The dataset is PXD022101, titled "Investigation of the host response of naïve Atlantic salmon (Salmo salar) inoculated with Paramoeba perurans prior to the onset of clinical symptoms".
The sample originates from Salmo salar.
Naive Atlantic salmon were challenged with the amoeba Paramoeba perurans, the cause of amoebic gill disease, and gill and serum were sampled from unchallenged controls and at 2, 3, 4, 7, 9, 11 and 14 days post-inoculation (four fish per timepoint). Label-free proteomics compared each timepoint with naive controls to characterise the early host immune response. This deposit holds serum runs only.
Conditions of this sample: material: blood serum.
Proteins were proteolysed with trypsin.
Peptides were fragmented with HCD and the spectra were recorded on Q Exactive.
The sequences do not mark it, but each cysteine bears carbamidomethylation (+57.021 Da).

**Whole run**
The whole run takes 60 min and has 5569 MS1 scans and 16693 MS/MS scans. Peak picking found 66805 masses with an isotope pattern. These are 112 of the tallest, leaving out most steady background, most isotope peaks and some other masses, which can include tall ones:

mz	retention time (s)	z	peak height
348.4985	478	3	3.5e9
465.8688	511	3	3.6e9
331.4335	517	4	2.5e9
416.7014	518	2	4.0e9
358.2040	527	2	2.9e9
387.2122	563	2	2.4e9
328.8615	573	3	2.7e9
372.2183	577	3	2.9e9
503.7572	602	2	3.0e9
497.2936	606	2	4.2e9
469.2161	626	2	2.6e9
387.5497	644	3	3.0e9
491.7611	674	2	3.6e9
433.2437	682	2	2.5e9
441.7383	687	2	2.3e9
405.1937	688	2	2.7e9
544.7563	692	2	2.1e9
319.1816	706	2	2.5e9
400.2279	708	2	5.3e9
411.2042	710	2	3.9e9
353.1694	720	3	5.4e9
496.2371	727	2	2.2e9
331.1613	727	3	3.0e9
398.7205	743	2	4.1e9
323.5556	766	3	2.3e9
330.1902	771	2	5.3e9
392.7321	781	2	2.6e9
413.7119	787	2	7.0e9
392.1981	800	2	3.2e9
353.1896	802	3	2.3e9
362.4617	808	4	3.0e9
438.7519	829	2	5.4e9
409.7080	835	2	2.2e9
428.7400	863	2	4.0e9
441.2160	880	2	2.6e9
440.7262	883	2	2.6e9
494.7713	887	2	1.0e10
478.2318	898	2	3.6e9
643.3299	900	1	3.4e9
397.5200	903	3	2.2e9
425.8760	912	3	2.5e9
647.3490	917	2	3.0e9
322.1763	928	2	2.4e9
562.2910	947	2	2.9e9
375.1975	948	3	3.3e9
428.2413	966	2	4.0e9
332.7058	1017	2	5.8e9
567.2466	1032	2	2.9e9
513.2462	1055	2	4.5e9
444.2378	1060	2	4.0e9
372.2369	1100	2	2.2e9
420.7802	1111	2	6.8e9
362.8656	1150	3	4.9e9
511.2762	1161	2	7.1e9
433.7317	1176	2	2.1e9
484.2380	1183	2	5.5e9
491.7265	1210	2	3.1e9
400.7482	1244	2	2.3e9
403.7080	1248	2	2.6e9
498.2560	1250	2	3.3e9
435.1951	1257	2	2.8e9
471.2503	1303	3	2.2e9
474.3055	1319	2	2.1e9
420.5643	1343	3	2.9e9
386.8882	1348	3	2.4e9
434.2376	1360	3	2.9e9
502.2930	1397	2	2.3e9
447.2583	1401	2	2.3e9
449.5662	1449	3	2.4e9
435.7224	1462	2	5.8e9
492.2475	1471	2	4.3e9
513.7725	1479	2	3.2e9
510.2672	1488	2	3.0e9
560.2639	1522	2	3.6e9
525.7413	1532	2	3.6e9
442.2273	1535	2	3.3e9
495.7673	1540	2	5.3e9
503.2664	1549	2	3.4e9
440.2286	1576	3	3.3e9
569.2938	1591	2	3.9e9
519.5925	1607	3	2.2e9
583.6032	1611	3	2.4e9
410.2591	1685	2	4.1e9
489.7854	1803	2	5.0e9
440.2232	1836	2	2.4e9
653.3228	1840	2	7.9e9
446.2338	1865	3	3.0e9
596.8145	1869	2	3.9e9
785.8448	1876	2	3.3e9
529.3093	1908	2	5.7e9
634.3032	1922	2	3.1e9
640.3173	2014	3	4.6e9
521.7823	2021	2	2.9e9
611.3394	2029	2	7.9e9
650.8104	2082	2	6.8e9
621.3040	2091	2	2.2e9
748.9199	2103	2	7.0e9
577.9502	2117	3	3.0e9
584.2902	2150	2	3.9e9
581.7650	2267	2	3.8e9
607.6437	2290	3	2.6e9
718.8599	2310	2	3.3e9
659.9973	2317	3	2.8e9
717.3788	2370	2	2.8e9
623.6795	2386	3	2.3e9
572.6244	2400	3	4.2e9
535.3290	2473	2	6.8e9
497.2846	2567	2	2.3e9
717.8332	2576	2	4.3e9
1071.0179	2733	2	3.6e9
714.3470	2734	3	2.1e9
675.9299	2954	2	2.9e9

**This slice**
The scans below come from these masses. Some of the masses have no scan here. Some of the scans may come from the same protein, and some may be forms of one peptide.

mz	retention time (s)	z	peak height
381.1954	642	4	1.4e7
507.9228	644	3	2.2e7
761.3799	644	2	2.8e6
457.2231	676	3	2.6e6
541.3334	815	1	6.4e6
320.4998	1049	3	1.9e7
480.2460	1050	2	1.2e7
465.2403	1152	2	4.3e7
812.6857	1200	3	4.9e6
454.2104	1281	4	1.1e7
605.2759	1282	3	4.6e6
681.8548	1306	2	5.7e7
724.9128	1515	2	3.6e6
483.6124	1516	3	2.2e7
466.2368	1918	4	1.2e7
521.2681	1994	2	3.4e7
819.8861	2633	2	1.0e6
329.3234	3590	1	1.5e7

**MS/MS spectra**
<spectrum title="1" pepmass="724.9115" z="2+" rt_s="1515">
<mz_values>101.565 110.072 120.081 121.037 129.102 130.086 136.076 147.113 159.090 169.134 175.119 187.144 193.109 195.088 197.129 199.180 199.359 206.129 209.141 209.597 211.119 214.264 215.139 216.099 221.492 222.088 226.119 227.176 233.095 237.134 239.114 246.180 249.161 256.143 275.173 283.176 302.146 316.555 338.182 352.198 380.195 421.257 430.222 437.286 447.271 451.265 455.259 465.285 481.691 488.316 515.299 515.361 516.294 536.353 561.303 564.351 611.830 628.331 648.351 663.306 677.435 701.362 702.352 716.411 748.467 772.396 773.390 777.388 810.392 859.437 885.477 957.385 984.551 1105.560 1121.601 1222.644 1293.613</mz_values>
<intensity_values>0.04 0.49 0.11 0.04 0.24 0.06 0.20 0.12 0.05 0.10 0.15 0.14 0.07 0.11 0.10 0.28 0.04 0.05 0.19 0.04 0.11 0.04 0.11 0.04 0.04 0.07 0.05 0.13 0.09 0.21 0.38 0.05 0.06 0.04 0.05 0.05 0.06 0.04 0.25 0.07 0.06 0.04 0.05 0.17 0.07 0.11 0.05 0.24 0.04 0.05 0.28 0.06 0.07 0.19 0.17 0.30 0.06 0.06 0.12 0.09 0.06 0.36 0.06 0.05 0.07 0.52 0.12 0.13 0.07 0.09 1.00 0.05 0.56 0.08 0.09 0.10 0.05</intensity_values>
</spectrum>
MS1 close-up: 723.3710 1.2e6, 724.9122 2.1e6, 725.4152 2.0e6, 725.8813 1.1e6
Leading candidate: LITHVLAGEPVGSR
Certainty: confident
Also possible: none found
Source protein: L-lactate dehydrogenase (LOC106573043, A0A1S3MJX7)
Ions assigned: 110.07: imm H, 169.13: internal-PV-CO, 175.12: y1, 187.14: internal-IT-CO, 197.13: internal-PV, 199.18: a2, 209.14: internal-HV-CO, 211.12: internal-TH-CO, 215.14: internal-IT, 227.18: b2, 237.13: internal-HV, 239.11: internal-TH, 302.15: y3-NH3, 338.18: internal-THV, 352.20: internal-ITH, 421.26: internal-HVLA, 437.29: a4, 447.27: b4-H2O, 451.27: internal-ITHV, 465.29: b4, 515.30: y5, 516.29: b10(2+), 536.35: a5, 561.30: y11(2+), 564.35: b5, 611.83: y12(2+), 677.44: b6, 701.36: y7, 716.41: p-NH3(2+), 748.47: b7, 772.40: y8, 885.48: y9, 984.55: y10, 1121.60: y11, 1222.64: y12

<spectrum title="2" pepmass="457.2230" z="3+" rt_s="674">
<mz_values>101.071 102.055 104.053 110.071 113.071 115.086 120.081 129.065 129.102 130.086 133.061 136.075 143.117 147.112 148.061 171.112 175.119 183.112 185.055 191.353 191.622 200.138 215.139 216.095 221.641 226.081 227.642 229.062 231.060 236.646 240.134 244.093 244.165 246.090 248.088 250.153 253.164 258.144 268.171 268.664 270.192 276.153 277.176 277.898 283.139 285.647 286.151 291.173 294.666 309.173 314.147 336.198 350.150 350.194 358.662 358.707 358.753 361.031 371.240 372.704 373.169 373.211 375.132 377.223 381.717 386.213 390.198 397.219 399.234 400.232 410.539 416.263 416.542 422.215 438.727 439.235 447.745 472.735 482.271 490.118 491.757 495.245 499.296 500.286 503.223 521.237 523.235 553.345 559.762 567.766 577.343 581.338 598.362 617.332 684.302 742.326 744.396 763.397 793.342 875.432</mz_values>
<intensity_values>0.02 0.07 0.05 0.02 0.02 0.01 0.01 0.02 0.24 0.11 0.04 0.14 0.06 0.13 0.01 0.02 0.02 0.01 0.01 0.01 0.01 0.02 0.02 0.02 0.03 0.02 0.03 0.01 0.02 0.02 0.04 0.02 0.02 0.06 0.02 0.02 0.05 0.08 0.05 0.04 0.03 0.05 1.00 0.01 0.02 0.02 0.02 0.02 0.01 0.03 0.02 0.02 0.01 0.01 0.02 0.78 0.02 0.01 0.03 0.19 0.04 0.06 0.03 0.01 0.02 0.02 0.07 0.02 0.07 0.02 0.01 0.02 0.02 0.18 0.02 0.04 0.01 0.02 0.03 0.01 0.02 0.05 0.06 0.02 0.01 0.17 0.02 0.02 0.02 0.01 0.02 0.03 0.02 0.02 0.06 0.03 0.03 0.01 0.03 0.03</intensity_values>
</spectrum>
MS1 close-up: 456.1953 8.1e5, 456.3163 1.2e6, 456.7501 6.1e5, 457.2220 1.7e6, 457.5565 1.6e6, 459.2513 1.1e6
Leading candidate: unassigned

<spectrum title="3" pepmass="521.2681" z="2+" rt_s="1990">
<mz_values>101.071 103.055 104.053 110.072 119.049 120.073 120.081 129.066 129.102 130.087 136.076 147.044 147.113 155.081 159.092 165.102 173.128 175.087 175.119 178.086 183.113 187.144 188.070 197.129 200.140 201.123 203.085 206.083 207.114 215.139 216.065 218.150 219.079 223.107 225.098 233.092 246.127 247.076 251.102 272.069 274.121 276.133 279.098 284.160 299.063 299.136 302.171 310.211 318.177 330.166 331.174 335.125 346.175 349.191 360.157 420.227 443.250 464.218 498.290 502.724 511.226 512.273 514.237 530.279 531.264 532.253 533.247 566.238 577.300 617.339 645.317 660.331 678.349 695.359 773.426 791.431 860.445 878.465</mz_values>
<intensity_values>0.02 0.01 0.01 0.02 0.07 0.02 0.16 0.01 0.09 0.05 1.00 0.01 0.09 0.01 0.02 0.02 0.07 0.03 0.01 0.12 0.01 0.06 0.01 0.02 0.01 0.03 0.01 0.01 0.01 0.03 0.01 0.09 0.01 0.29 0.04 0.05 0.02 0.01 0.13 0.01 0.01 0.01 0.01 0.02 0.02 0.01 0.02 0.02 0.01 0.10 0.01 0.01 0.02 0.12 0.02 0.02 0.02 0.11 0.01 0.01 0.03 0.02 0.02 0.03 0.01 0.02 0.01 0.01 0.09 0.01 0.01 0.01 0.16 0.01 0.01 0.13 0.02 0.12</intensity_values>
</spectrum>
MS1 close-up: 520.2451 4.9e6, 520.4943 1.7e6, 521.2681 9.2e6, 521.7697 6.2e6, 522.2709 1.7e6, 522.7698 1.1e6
Leading candidate: YSLTLDMAK
Certainty: confident
Also possible: none found
Source protein: CD44 antigen (cd44b, A0A1S3ML13)
Ions assigned: 104.05: imm M, 129.10: y1-H2O, 130.09: y1-NH3, 136.08: imm Y, 147.11: y1, 187.14: internal-LT-CO, 197.13: internal-LT-H2O, 200.14: y2-H2O, 201.12: y2-NH3, 203.09: internal-MA, 215.14: internal-LT, 218.15: y2, 219.08: internal-DM-CO, 223.11: a2, 233.09: b2-H2O, 247.08: internal-DM, 251.10: b2, 284.16: internal-SLT-H2O, 302.17: internal-SLT, 330.17: internal-TLD, 346.18: b3-H2O, 349.19: y3, 360.16: internal-LDM, 443.25: internal-LTLD, 464.22: y4, 577.30: y5, 678.35: y6, 773.43: y7-H2O, 791.43: y7, 878.47: y8

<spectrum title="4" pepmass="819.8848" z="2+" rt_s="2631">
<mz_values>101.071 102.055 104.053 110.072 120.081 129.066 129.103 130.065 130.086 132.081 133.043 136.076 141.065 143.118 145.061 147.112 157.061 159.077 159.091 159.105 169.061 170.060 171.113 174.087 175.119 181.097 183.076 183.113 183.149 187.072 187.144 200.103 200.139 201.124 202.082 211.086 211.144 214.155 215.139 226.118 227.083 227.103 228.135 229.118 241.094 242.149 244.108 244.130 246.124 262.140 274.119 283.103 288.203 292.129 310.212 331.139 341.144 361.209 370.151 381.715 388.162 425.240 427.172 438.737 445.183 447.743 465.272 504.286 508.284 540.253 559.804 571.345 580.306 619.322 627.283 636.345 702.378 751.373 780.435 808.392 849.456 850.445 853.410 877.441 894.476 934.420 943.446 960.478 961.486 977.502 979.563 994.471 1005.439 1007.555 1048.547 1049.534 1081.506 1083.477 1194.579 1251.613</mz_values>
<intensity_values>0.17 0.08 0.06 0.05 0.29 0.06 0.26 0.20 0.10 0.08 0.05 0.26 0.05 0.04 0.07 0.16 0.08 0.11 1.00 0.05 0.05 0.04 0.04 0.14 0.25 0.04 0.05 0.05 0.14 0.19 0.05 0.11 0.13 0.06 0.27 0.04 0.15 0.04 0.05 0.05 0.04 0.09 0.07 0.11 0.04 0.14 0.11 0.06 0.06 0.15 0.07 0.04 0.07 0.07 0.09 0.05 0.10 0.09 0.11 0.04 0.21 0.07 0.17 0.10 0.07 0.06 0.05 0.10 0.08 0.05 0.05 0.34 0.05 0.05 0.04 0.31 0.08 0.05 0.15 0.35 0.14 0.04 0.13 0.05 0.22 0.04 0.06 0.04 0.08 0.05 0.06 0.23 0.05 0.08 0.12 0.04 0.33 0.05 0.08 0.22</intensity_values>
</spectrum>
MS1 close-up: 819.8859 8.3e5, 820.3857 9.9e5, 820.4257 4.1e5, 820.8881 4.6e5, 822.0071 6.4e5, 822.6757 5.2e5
Leading candidate: NSWGLSWGDQGYIR
Certainty: confident
Also possible: none found
Source protein: Cathepsin S (CATS, C0HDJ6)
Ions assigned: 101.07: imm Q, 136.08: imm Y, 159.09: imm W, 174.09: a2, 175.12: y1, 202.08: b2, 288.20: y2, 331.14: internal-SWG, 370.15: b3-H2O, 388.16: b3, 427.17: b4-H2O, 445.18: b4, 508.28: y4, 540.25: b5-H2O, 619.32: y5-NH3, 627.28: b6-H2O, 636.35: y5, 751.37: y6, 808.39: y7, 994.47: y8, 1081.51: y9, 1194.58: y10, 1251.61: y11

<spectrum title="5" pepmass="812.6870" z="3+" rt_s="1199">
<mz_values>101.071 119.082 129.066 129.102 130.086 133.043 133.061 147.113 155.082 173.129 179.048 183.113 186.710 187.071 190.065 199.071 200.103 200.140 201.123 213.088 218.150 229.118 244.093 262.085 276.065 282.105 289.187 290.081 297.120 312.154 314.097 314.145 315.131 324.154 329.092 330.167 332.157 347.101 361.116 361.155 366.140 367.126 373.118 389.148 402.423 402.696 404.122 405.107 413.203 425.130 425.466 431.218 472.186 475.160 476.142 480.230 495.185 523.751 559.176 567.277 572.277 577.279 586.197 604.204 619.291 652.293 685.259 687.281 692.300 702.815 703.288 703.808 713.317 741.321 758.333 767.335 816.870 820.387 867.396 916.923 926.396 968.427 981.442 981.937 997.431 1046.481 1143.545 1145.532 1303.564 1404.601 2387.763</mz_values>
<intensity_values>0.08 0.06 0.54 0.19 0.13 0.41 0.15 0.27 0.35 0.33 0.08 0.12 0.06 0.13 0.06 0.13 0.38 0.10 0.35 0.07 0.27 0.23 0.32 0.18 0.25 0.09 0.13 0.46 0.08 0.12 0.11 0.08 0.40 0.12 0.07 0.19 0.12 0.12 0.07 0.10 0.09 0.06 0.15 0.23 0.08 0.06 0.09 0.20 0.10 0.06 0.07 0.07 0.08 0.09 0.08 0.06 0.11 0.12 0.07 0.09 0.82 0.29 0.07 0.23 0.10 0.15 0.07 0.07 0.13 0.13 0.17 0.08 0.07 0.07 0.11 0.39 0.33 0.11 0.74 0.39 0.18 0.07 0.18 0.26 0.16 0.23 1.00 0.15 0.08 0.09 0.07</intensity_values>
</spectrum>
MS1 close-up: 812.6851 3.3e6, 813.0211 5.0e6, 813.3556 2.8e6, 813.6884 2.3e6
Leading candidate: AGADCEVTVETCPPEKDGCAAAK
Certainty: confident
Also possible: none found
Source protein: CD59 glycoprotein (ly97.3, A0A1S3QTX5)
Ions assigned: 101.07: a2, 129.07: b2, 129.10: y1-H2O, 130.09: y1-NH3, 133.04: imm C(cam), 147.11: y1, 187.07: internal-AD, 200.10: b3, 200.14: y2-H2O, 201.12: y2-NH3, 218.15: y2, 229.12: internal-EV, 244.09: internal-GAD, 262.09: internal-TC, 276.07: internal-DC, 289.19: y3, 290.08: internal-CE, 297.12: b4-H2O, 312.15: internal-EVT-H2O, 315.13: b4, 324.15: internal-PPE, 330.17: internal-EVT, 347.10: internal-ADC, 389.15: internal-CEV, 404.12: internal-GADC, 405.11: internal-DCE, 475.16: b5, 476.14: internal-ADCE, 523.75: y10(2+), 567.28: internal-PPEKD, 572.28: y11(2+), 577.28: y6, 586.20: b6-H2O, 604.20: b6, 652.29: y12(2+), 685.26: b7-H2O, 687.28: internal-PEKDGC, 692.30: y7, 702.82: y13(2+), 758.33: y14-H2O(2+), 767.34: y14(2+), 816.87: y15(2+), 867.40: y16(2+), 916.92: y17(2+), 981.44: y18(2+), 981.94: y18(2+) isotope, 1046.48: y10, 1143.55: y11, 1303.56: y12

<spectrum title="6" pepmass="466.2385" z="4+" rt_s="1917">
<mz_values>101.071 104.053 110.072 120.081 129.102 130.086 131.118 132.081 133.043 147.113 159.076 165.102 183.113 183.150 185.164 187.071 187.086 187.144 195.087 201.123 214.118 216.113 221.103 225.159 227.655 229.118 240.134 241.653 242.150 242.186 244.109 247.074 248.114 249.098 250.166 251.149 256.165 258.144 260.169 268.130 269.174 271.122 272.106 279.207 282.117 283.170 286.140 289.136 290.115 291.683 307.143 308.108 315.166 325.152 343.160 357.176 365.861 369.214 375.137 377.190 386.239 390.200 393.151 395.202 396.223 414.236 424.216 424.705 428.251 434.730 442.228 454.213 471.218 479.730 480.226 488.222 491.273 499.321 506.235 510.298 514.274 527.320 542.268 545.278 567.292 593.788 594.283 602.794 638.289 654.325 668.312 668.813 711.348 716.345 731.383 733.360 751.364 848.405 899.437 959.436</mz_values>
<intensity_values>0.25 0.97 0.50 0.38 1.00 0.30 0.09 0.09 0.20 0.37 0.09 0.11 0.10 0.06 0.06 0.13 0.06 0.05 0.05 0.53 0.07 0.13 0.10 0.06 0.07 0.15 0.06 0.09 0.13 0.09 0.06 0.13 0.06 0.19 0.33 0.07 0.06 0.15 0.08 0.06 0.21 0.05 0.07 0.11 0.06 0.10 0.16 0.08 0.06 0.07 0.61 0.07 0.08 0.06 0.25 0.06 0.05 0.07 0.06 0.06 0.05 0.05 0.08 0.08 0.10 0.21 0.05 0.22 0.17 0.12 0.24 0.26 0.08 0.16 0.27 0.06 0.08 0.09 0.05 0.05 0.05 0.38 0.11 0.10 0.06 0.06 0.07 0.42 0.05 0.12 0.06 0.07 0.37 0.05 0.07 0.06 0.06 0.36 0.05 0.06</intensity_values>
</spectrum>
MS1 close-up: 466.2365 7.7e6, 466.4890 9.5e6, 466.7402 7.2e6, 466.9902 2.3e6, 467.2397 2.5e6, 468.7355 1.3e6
Leading candidate: LKGEVMDLQHGSLFCK
Certainty: confident
Also possible: none found
Source protein: L-lactate dehydrogenase (LOC106573043, A0A1S3MJX7)
Ions assigned: 101.07: imm Q, 104.05: imm M, 110.07: imm H, 120.08: imm F, 129.10: y1-H2O, 130.09: y1-NH3, 133.04: imm C(cam), 147.11: y1, 159.08: internal-GE-CO, 183.11: internal-SL-H2O, 187.07: internal-GE, 195.09: internal-HG, 201.12: internal-SL, 225.16: b2-NH3, 229.12: internal-EV, 240.13: internal-GSL-H2O, 242.15: internal-LQ, 242.19: b2, 247.07: internal-MD, 258.14: internal-GSL, 268.13: internal-GEV-H2O, 282.12: internal-HGS, 286.14: internal-GEV, 290.12: y2-NH3, 307.14: y2, 308.11: internal-FC, 315.17: internal-KGE, 357.18: internal-DLQ, 395.20: internal-HGSL, 414.24: internal-KGEV, 424.71: y7(2+), 428.25: b4, 434.73: b8-H2O(2+), 454.21: y3, 479.73: y8-H2O(2+), 480.23: y8-NH3(2+), 499.32: a5, 510.30: b5-NH3, 527.32: b5, 545.28: y9(2+), 567.29: y4, 593.79: y10-H2O(2+), 594.28: y10-NH3(2+), 602.79: y10(2+), 654.33: y5, 668.31: y11(2+), 668.81: y11(2+) isotope, 711.35: y6, 848.41: y7, 959.44: y8-NH3

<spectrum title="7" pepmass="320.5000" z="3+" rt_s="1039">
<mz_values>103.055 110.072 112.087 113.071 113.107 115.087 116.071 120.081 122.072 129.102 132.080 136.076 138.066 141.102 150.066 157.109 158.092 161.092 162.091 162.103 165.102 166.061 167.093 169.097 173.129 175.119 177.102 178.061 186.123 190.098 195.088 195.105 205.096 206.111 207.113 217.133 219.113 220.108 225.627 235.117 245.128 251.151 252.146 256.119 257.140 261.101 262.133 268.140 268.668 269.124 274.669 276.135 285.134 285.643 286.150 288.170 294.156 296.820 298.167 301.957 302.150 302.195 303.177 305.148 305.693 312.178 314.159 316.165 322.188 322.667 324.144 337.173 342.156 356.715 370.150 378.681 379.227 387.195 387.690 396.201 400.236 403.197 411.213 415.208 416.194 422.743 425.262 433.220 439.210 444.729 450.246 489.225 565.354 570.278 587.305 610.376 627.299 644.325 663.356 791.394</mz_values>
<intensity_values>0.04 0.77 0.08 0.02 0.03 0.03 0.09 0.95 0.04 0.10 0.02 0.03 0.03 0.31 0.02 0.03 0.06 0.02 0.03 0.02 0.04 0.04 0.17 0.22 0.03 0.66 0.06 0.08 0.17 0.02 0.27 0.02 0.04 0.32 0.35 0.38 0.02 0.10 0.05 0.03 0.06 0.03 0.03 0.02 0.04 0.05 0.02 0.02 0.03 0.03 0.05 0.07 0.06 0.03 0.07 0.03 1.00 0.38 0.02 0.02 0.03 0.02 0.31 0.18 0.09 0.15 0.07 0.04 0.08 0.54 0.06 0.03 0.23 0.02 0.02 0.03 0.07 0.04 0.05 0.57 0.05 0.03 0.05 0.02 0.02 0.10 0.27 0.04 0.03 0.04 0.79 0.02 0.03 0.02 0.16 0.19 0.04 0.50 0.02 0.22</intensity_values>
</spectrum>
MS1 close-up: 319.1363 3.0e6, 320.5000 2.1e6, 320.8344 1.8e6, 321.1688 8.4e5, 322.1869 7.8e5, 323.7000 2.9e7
Leading candidate: APFGHFQR
Certainty: confident
Also possible: none found
Source protein: CD59 glycoprotein (ly97.3, A0A1S3QTX5)
Ions assigned: 110.07: imm H, 112.09: imm R-NH3, 120.08: imm F, 141.10: a2, 157.11: y1-H2O, 158.09: y1-NH3, 167.09: internal-GH-CO, 169.10: b2, 175.12: y1, 177.10: internal-FG-CO, 195.09: internal-GH, 205.10: internal-FG, 217.13: internal-PF-CO, 225.63: y3(2+), 245.13: internal-PF, 257.14: internal-HF-CO, 276.14: internal-FQ, 285.13: internal-HF, 285.64: y4-NH3(2+), 286.15: y2-NH3, 288.17: a3, 294.16: y4(2+), 296.82: y7(3+), 302.15: internal-PFG, 303.18: y2, 316.17: b3, 322.67: y5(2+), 342.16: internal-FGH, 387.69: y6-NH3(2+), 396.20: y6(2+), 433.22: y3-NH3, 439.21: internal-PFGH, 444.73: y7(2+), 450.25: y3, 489.23: internal-FGHF, 570.28: y4-NH3, 587.31: y4, 627.30: y5-NH3, 644.33: y5, 791.39: y6

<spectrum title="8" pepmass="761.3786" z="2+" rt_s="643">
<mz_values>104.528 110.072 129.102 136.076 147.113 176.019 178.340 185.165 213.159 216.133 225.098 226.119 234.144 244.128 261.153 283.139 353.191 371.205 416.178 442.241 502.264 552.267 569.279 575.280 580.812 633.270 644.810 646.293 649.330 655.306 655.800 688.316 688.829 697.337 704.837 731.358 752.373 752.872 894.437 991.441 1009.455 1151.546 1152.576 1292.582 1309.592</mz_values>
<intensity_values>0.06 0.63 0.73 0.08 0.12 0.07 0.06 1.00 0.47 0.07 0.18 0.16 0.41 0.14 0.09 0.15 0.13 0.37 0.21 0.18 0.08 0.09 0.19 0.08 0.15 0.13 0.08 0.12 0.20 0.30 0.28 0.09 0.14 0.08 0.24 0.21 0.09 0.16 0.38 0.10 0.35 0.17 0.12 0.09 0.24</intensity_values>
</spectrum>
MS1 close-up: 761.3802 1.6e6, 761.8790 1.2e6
Leading candidate: IVGDKDYSTTAHSK
Certainty: confident
Also possible: none found
Source protein: L-lactate dehydrogenase (LOC106573043, A0A1S3MJX7)
Ions assigned: 110.07: imm H, 129.10: y1-H2O, 136.08: imm Y, 147.11: y1, 185.17: a2, 213.16: b2, 216.13: y2-H2O, 225.10: internal-HS, 234.14: y2, 244.13: internal-DK, 353.19: y3-H2O, 371.21: y3, 416.18: internal-GDKD, 442.24: y4, 569.28: y10(2+), 644.81: b12(2+), 646.29: y12-H2O(2+), 655.31: y12(2+), 688.32: b13(2+), 704.84: y13(2+), 731.36: y7, 752.37: p-H2O(2+), 752.87: p-NH3(2+), 894.44: y8, 991.44: y9-H2O, 1009.46: y9, 1151.55: b11, 1292.58: y12-NH3, 1309.59: y12

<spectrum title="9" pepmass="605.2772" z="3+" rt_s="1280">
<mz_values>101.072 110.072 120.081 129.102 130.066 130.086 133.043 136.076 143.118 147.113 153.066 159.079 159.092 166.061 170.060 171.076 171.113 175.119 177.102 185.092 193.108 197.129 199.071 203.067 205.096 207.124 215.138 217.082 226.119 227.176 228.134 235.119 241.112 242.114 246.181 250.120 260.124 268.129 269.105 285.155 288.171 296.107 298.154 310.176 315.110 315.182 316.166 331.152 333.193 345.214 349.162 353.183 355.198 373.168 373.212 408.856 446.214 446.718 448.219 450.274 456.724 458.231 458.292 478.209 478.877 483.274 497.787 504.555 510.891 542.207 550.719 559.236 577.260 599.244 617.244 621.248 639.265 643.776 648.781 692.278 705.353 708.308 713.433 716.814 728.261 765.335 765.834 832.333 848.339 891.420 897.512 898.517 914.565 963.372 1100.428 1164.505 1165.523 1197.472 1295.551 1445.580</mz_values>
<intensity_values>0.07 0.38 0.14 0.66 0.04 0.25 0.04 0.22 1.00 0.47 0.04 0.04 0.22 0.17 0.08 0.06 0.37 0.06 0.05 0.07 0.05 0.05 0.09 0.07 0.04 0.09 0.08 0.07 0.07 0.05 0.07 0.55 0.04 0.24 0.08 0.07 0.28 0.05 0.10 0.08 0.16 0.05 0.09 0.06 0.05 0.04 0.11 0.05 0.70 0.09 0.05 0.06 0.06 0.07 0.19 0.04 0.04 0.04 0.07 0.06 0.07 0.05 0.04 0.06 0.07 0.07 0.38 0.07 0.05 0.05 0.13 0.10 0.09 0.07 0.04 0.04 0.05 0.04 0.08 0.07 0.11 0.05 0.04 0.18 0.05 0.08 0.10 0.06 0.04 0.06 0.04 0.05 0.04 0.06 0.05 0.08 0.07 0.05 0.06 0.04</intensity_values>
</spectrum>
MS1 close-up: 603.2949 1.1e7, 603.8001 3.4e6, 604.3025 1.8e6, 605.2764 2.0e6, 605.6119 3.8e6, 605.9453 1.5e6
Leading candidate: GLNPHMGTDADKEDWK
Certainty: confident
Also possible: none found
Source protein: a variant or close relative of L-lactate dehydrogenase (LOC106573043, A0A1S3MJX7)
Ions assigned: 110.07: imm H, 129.10: y1-H2O, 130.09: y1-NH3, 143.12: a2, 147.11: y1, 159.09: imm W, 171.11: b2, 268.13: b3-NH3, 285.16: b3, 315.18: y2-H2O, 316.17: y2-NH3, 333.19: y2, 349.16: internal-NPH, 353.18: y5(2+), 446.21: y7(2+), 446.72: y7(2+) isotope, 448.22: y3, 577.26: y4, 705.35: y5, 708.31: y12-NH3(2+), 716.81: y12(2+), 765.34: y13(2+), 765.83: y13(2+) isotope, 891.42: y7, 1164.51: y10, 1295.55: y11

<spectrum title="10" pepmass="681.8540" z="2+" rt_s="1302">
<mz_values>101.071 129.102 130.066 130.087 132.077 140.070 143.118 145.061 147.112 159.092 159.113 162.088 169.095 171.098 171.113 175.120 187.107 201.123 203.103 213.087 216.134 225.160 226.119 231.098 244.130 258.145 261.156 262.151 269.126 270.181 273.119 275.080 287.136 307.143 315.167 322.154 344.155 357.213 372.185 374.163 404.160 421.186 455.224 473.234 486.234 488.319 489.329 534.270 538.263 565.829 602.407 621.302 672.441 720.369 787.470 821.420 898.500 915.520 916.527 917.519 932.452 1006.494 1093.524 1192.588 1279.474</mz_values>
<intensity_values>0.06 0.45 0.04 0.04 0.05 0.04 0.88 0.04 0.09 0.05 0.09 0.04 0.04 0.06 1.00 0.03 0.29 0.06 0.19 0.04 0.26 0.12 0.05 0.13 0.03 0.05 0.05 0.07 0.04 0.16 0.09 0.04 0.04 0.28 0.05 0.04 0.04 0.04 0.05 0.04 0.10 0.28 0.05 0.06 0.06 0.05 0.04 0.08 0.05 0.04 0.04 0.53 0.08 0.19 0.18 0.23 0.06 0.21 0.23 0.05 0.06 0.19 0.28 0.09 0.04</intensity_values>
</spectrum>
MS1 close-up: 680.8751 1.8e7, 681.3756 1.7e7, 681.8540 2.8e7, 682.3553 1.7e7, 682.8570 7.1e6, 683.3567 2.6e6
Leading candidate: unassigned

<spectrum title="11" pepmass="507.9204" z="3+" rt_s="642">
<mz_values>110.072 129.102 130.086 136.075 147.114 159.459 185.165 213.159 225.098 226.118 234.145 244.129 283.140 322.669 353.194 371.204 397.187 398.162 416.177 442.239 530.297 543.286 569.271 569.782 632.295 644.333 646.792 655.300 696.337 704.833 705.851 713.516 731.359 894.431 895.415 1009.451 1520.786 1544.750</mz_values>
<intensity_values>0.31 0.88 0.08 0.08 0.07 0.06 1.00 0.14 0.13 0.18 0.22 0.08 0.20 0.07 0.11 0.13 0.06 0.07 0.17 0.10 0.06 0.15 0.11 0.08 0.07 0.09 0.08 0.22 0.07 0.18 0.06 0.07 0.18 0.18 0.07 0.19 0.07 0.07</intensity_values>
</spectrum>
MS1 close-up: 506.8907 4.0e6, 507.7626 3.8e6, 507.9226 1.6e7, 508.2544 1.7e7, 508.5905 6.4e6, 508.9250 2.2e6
Same neutral mass as scan 8, at another charge and at about the same time. The peaks in common include scan 8's y3, y4, y7, y8, y9, y10(2+), y12(2+) and y13(2+).
Leading candidate: IVGDKDYSTTAHSK
Certainty: confident
Also possible: none found
Source protein: L-lactate dehydrogenase (LOC106573043, A0A1S3MJX7)
Ions assigned: 110.07: imm H, 129.10: y1-H2O, 130.09: y1-NH3, 136.08: imm Y, 147.11: y1, 185.17: a2, 213.16: b2, 225.10: internal-HS, 234.15: y2, 244.13: internal-DK, 322.67: y6(2+), 353.19: y3-H2O, 371.20: y3, 416.18: internal-GDKD, 442.24: y4, 543.29: y5, 569.27: y10(2+), 644.33: y6, 646.79: y12-NH3(2+), 655.30: y12(2+), 696.34: y13-NH3(2+), 704.83: y13(2+), 731.36: y7, 894.43: y8, 1009.45: y9

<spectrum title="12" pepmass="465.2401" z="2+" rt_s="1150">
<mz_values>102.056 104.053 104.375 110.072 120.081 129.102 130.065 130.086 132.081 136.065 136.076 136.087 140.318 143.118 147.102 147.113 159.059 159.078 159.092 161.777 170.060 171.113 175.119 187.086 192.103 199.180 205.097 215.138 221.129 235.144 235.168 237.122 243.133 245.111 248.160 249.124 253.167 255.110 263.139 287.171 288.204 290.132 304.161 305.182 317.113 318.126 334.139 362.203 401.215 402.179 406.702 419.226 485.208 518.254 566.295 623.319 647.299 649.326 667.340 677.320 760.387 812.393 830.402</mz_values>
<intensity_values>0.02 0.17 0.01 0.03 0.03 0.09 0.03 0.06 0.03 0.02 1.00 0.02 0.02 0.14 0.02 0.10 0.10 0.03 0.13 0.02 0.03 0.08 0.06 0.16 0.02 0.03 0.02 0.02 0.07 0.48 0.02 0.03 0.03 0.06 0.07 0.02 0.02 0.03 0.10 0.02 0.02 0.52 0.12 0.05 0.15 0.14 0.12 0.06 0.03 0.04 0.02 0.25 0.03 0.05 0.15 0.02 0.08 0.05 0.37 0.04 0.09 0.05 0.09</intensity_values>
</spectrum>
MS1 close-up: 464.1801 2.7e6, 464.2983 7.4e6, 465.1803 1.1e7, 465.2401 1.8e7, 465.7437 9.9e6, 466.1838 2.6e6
Leading candidate: VYYISER
Certainty: likely
Also possible: none found
Source protein: 60S ribosome subunit biogenesis protein NIP7 homolog (LOC106588123, A0A1S3PYJ5), if the peptide is right
Ions assigned: 102.06: imm E, 136.08: imm Y, 175.12: y1, 235.14: a2, 263.14: b2, 304.16: y2, 406.70: y6-H2O(2+), 649.33: y5-H2O, 667.34: y5, 812.39: y6-H2O, 830.40: y6

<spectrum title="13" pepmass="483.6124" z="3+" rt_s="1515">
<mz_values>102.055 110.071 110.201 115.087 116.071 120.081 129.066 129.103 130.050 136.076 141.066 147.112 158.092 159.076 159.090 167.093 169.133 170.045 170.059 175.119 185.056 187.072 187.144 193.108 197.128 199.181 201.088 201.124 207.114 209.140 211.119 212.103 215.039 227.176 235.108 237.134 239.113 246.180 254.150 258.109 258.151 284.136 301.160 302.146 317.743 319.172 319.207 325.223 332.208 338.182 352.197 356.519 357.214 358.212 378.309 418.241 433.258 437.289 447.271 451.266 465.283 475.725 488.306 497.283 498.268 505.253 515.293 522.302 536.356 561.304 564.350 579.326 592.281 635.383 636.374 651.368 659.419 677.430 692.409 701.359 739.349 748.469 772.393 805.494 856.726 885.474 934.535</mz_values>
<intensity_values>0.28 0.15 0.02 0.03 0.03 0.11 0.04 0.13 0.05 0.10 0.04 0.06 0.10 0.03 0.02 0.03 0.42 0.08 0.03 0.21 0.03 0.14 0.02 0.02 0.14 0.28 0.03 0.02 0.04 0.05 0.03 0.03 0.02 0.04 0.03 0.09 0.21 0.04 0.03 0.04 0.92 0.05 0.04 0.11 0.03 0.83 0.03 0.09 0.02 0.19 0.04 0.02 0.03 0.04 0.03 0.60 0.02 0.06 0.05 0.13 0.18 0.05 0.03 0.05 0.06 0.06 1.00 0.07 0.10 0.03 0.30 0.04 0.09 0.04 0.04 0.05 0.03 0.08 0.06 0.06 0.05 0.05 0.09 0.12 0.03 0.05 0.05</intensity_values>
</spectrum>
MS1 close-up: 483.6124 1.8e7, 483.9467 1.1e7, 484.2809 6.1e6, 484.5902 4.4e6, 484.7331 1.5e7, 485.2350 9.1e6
The same neutral mass as scan 1, at another charge and at about the same time. The peaks in common include scan 1's b6, b7, y1, y5, y7, y8, y9 and y11(2+).
Leading candidate: LITHVLAGEPVGSR
Certainty: confident
Also possible: none found
Source protein: L-lactate dehydrogenase (LOC106573043, A0A1S3MJX7)
Ions assigned: 102.06: imm E, 110.07: imm H, 129.07: internal-AG, 158.09: y1-NH3, 159.08: internal-GE-CO, 169.13: internal-PV-CO, 175.12: y1, 187.07: internal-GE, 197.13: internal-PV, 199.18: a2, 209.14: internal-HV-CO, 211.12: internal-TH-CO, 227.18: b2, 237.13: internal-HV, 239.11: internal-TH, 254.15: internal-PVG, 258.11: internal-AGE, 258.15: y5(2+), 301.16: y3-H2O, 302.15: y3-NH3, 319.17: y3, 338.18: internal-THV, 352.20: internal-ITH, 418.24: y4, 437.29: a4, 447.27: b4-H2O, 451.27: internal-ITHV, 465.28: b4, 497.28: y5-H2O, 498.27: y5-NH3, 515.29: y5, 536.36: a5, 561.30: y11(2+), 564.35: b5, 659.42: b6-H2O, 677.43: b6, 701.36: y7, 748.47: b7, 772.39: y8, 805.49: b8, 885.47: y9, 934.54: b9

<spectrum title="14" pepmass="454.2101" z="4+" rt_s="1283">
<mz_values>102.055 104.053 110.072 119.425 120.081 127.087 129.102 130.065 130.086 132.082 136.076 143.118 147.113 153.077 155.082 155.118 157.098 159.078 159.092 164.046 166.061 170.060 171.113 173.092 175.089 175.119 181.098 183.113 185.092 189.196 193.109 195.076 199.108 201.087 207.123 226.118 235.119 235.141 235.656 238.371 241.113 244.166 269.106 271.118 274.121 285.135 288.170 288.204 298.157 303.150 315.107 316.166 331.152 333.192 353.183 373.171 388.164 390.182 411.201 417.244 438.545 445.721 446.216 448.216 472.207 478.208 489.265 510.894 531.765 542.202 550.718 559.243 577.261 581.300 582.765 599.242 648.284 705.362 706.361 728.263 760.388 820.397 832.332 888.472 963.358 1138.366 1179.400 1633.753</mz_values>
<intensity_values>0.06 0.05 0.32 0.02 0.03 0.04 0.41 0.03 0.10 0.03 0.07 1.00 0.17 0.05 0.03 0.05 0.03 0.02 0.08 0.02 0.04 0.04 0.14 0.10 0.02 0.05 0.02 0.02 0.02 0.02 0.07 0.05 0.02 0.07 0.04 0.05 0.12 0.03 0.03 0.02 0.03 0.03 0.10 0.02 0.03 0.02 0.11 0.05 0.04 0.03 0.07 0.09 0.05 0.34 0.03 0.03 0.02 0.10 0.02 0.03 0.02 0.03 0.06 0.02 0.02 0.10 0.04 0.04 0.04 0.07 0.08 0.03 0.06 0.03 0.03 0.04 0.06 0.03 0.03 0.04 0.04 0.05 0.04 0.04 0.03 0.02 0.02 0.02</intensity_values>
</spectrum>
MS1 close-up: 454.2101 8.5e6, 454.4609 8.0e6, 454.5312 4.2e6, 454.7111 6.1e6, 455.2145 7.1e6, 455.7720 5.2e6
The same neutral mass as scan 9, at another charge and at about the same time. Recurring here: that scan's b2, y1, y2, y3, y4, y5, y5(2+) and y7(2+).
Leading candidate: GLNPHMGTDADKEDWK
Certainty: confident
Also possible: none found
Source protein: a variant or close relative of L-lactate dehydrogenase (LOC106573043, A0A1S3MJX7)
Ions assigned: 102.06: imm E, 104.05: imm M, 110.07: imm H, 129.10: y1-H2O, 130.09: y1-NH3, 143.12: a2, 147.11: y1, 159.08: internal-GT, 159.09: imm W, 171.11: b2, 207.12: internal-PH-CO, 235.12: internal-PH, 241.11: internal-HM-CO, 269.11: internal-HM, 316.17: y2-NH3, 333.19: y2, 353.18: y5(2+), 373.17: internal-DKE, 446.22: y7(2+), 448.22: y3, 478.21: y12(3+), 559.24: y4-H2O, 577.26: y4, 582.77: y10(2+), 648.28: y11(2+), 705.36: y5, 820.40: y6

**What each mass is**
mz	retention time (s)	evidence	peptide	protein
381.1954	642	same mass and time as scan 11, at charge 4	IVGDKDYSTTAHSK	L-lactate dehydrogenase (A0A1S3MJX7)
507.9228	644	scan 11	IVGDKDYSTTAHSK	L-lactate dehydrogenase (A0A1S3MJX7)
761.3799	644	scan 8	IVGDKDYSTTAHSK	L-lactate dehydrogenase (A0A1S3MJX7)
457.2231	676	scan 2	unknown	-
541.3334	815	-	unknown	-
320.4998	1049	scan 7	APFGHFQR	ly97.3
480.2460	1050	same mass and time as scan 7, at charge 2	APFGHFQR	ly97.3
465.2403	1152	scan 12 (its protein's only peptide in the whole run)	VYYISER (uncertain)	60S ribosome subunit biogenesis protein NIP7 homolog (A0A1S3PYJ5), if the peptide is right (rests on one peptide)
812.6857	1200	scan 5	AGADCEVTVETCPPEKDGCAAAK	ly97.3
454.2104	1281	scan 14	GLNPHMGTDADKEDWK	a variant or close relative of L-lactate dehydrogenase (A0A1S3MJX7)
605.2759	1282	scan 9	GLNPHMGTDADKEDWK	a variant or close relative of L-lactate dehydrogenase (A0A1S3MJX7)
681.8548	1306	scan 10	unknown	-
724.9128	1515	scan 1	LITHVLAGEPVGSR	L-lactate dehydrogenase (A0A1S3MJX7)
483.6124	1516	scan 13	LITHVLAGEPVGSR	L-lactate dehydrogenase (A0A1S3MJX7)
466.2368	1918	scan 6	LKGEVMDLQHGSLFCK	L-lactate dehydrogenase (A0A1S3MJX7)
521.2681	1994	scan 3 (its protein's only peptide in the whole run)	YSLTLDMAK	cd44b (rests on one peptide)
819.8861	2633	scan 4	NSWGLSWGDQGYIR	CATS
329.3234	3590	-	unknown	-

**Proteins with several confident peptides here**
- Scans 1, 6, 8, 9, 11, 13 and 14: 4 peptides of L-lactate dehydrogenase (LOC106573043, A0A1S3MJX7) or of its close relatives.
- Scans 5 and 7: 2 peptides of CD59 glycoprotein (ly97.3, A0A1S3QTX5). These scans cover residues 30-52 and 56-63 of its 92 residues.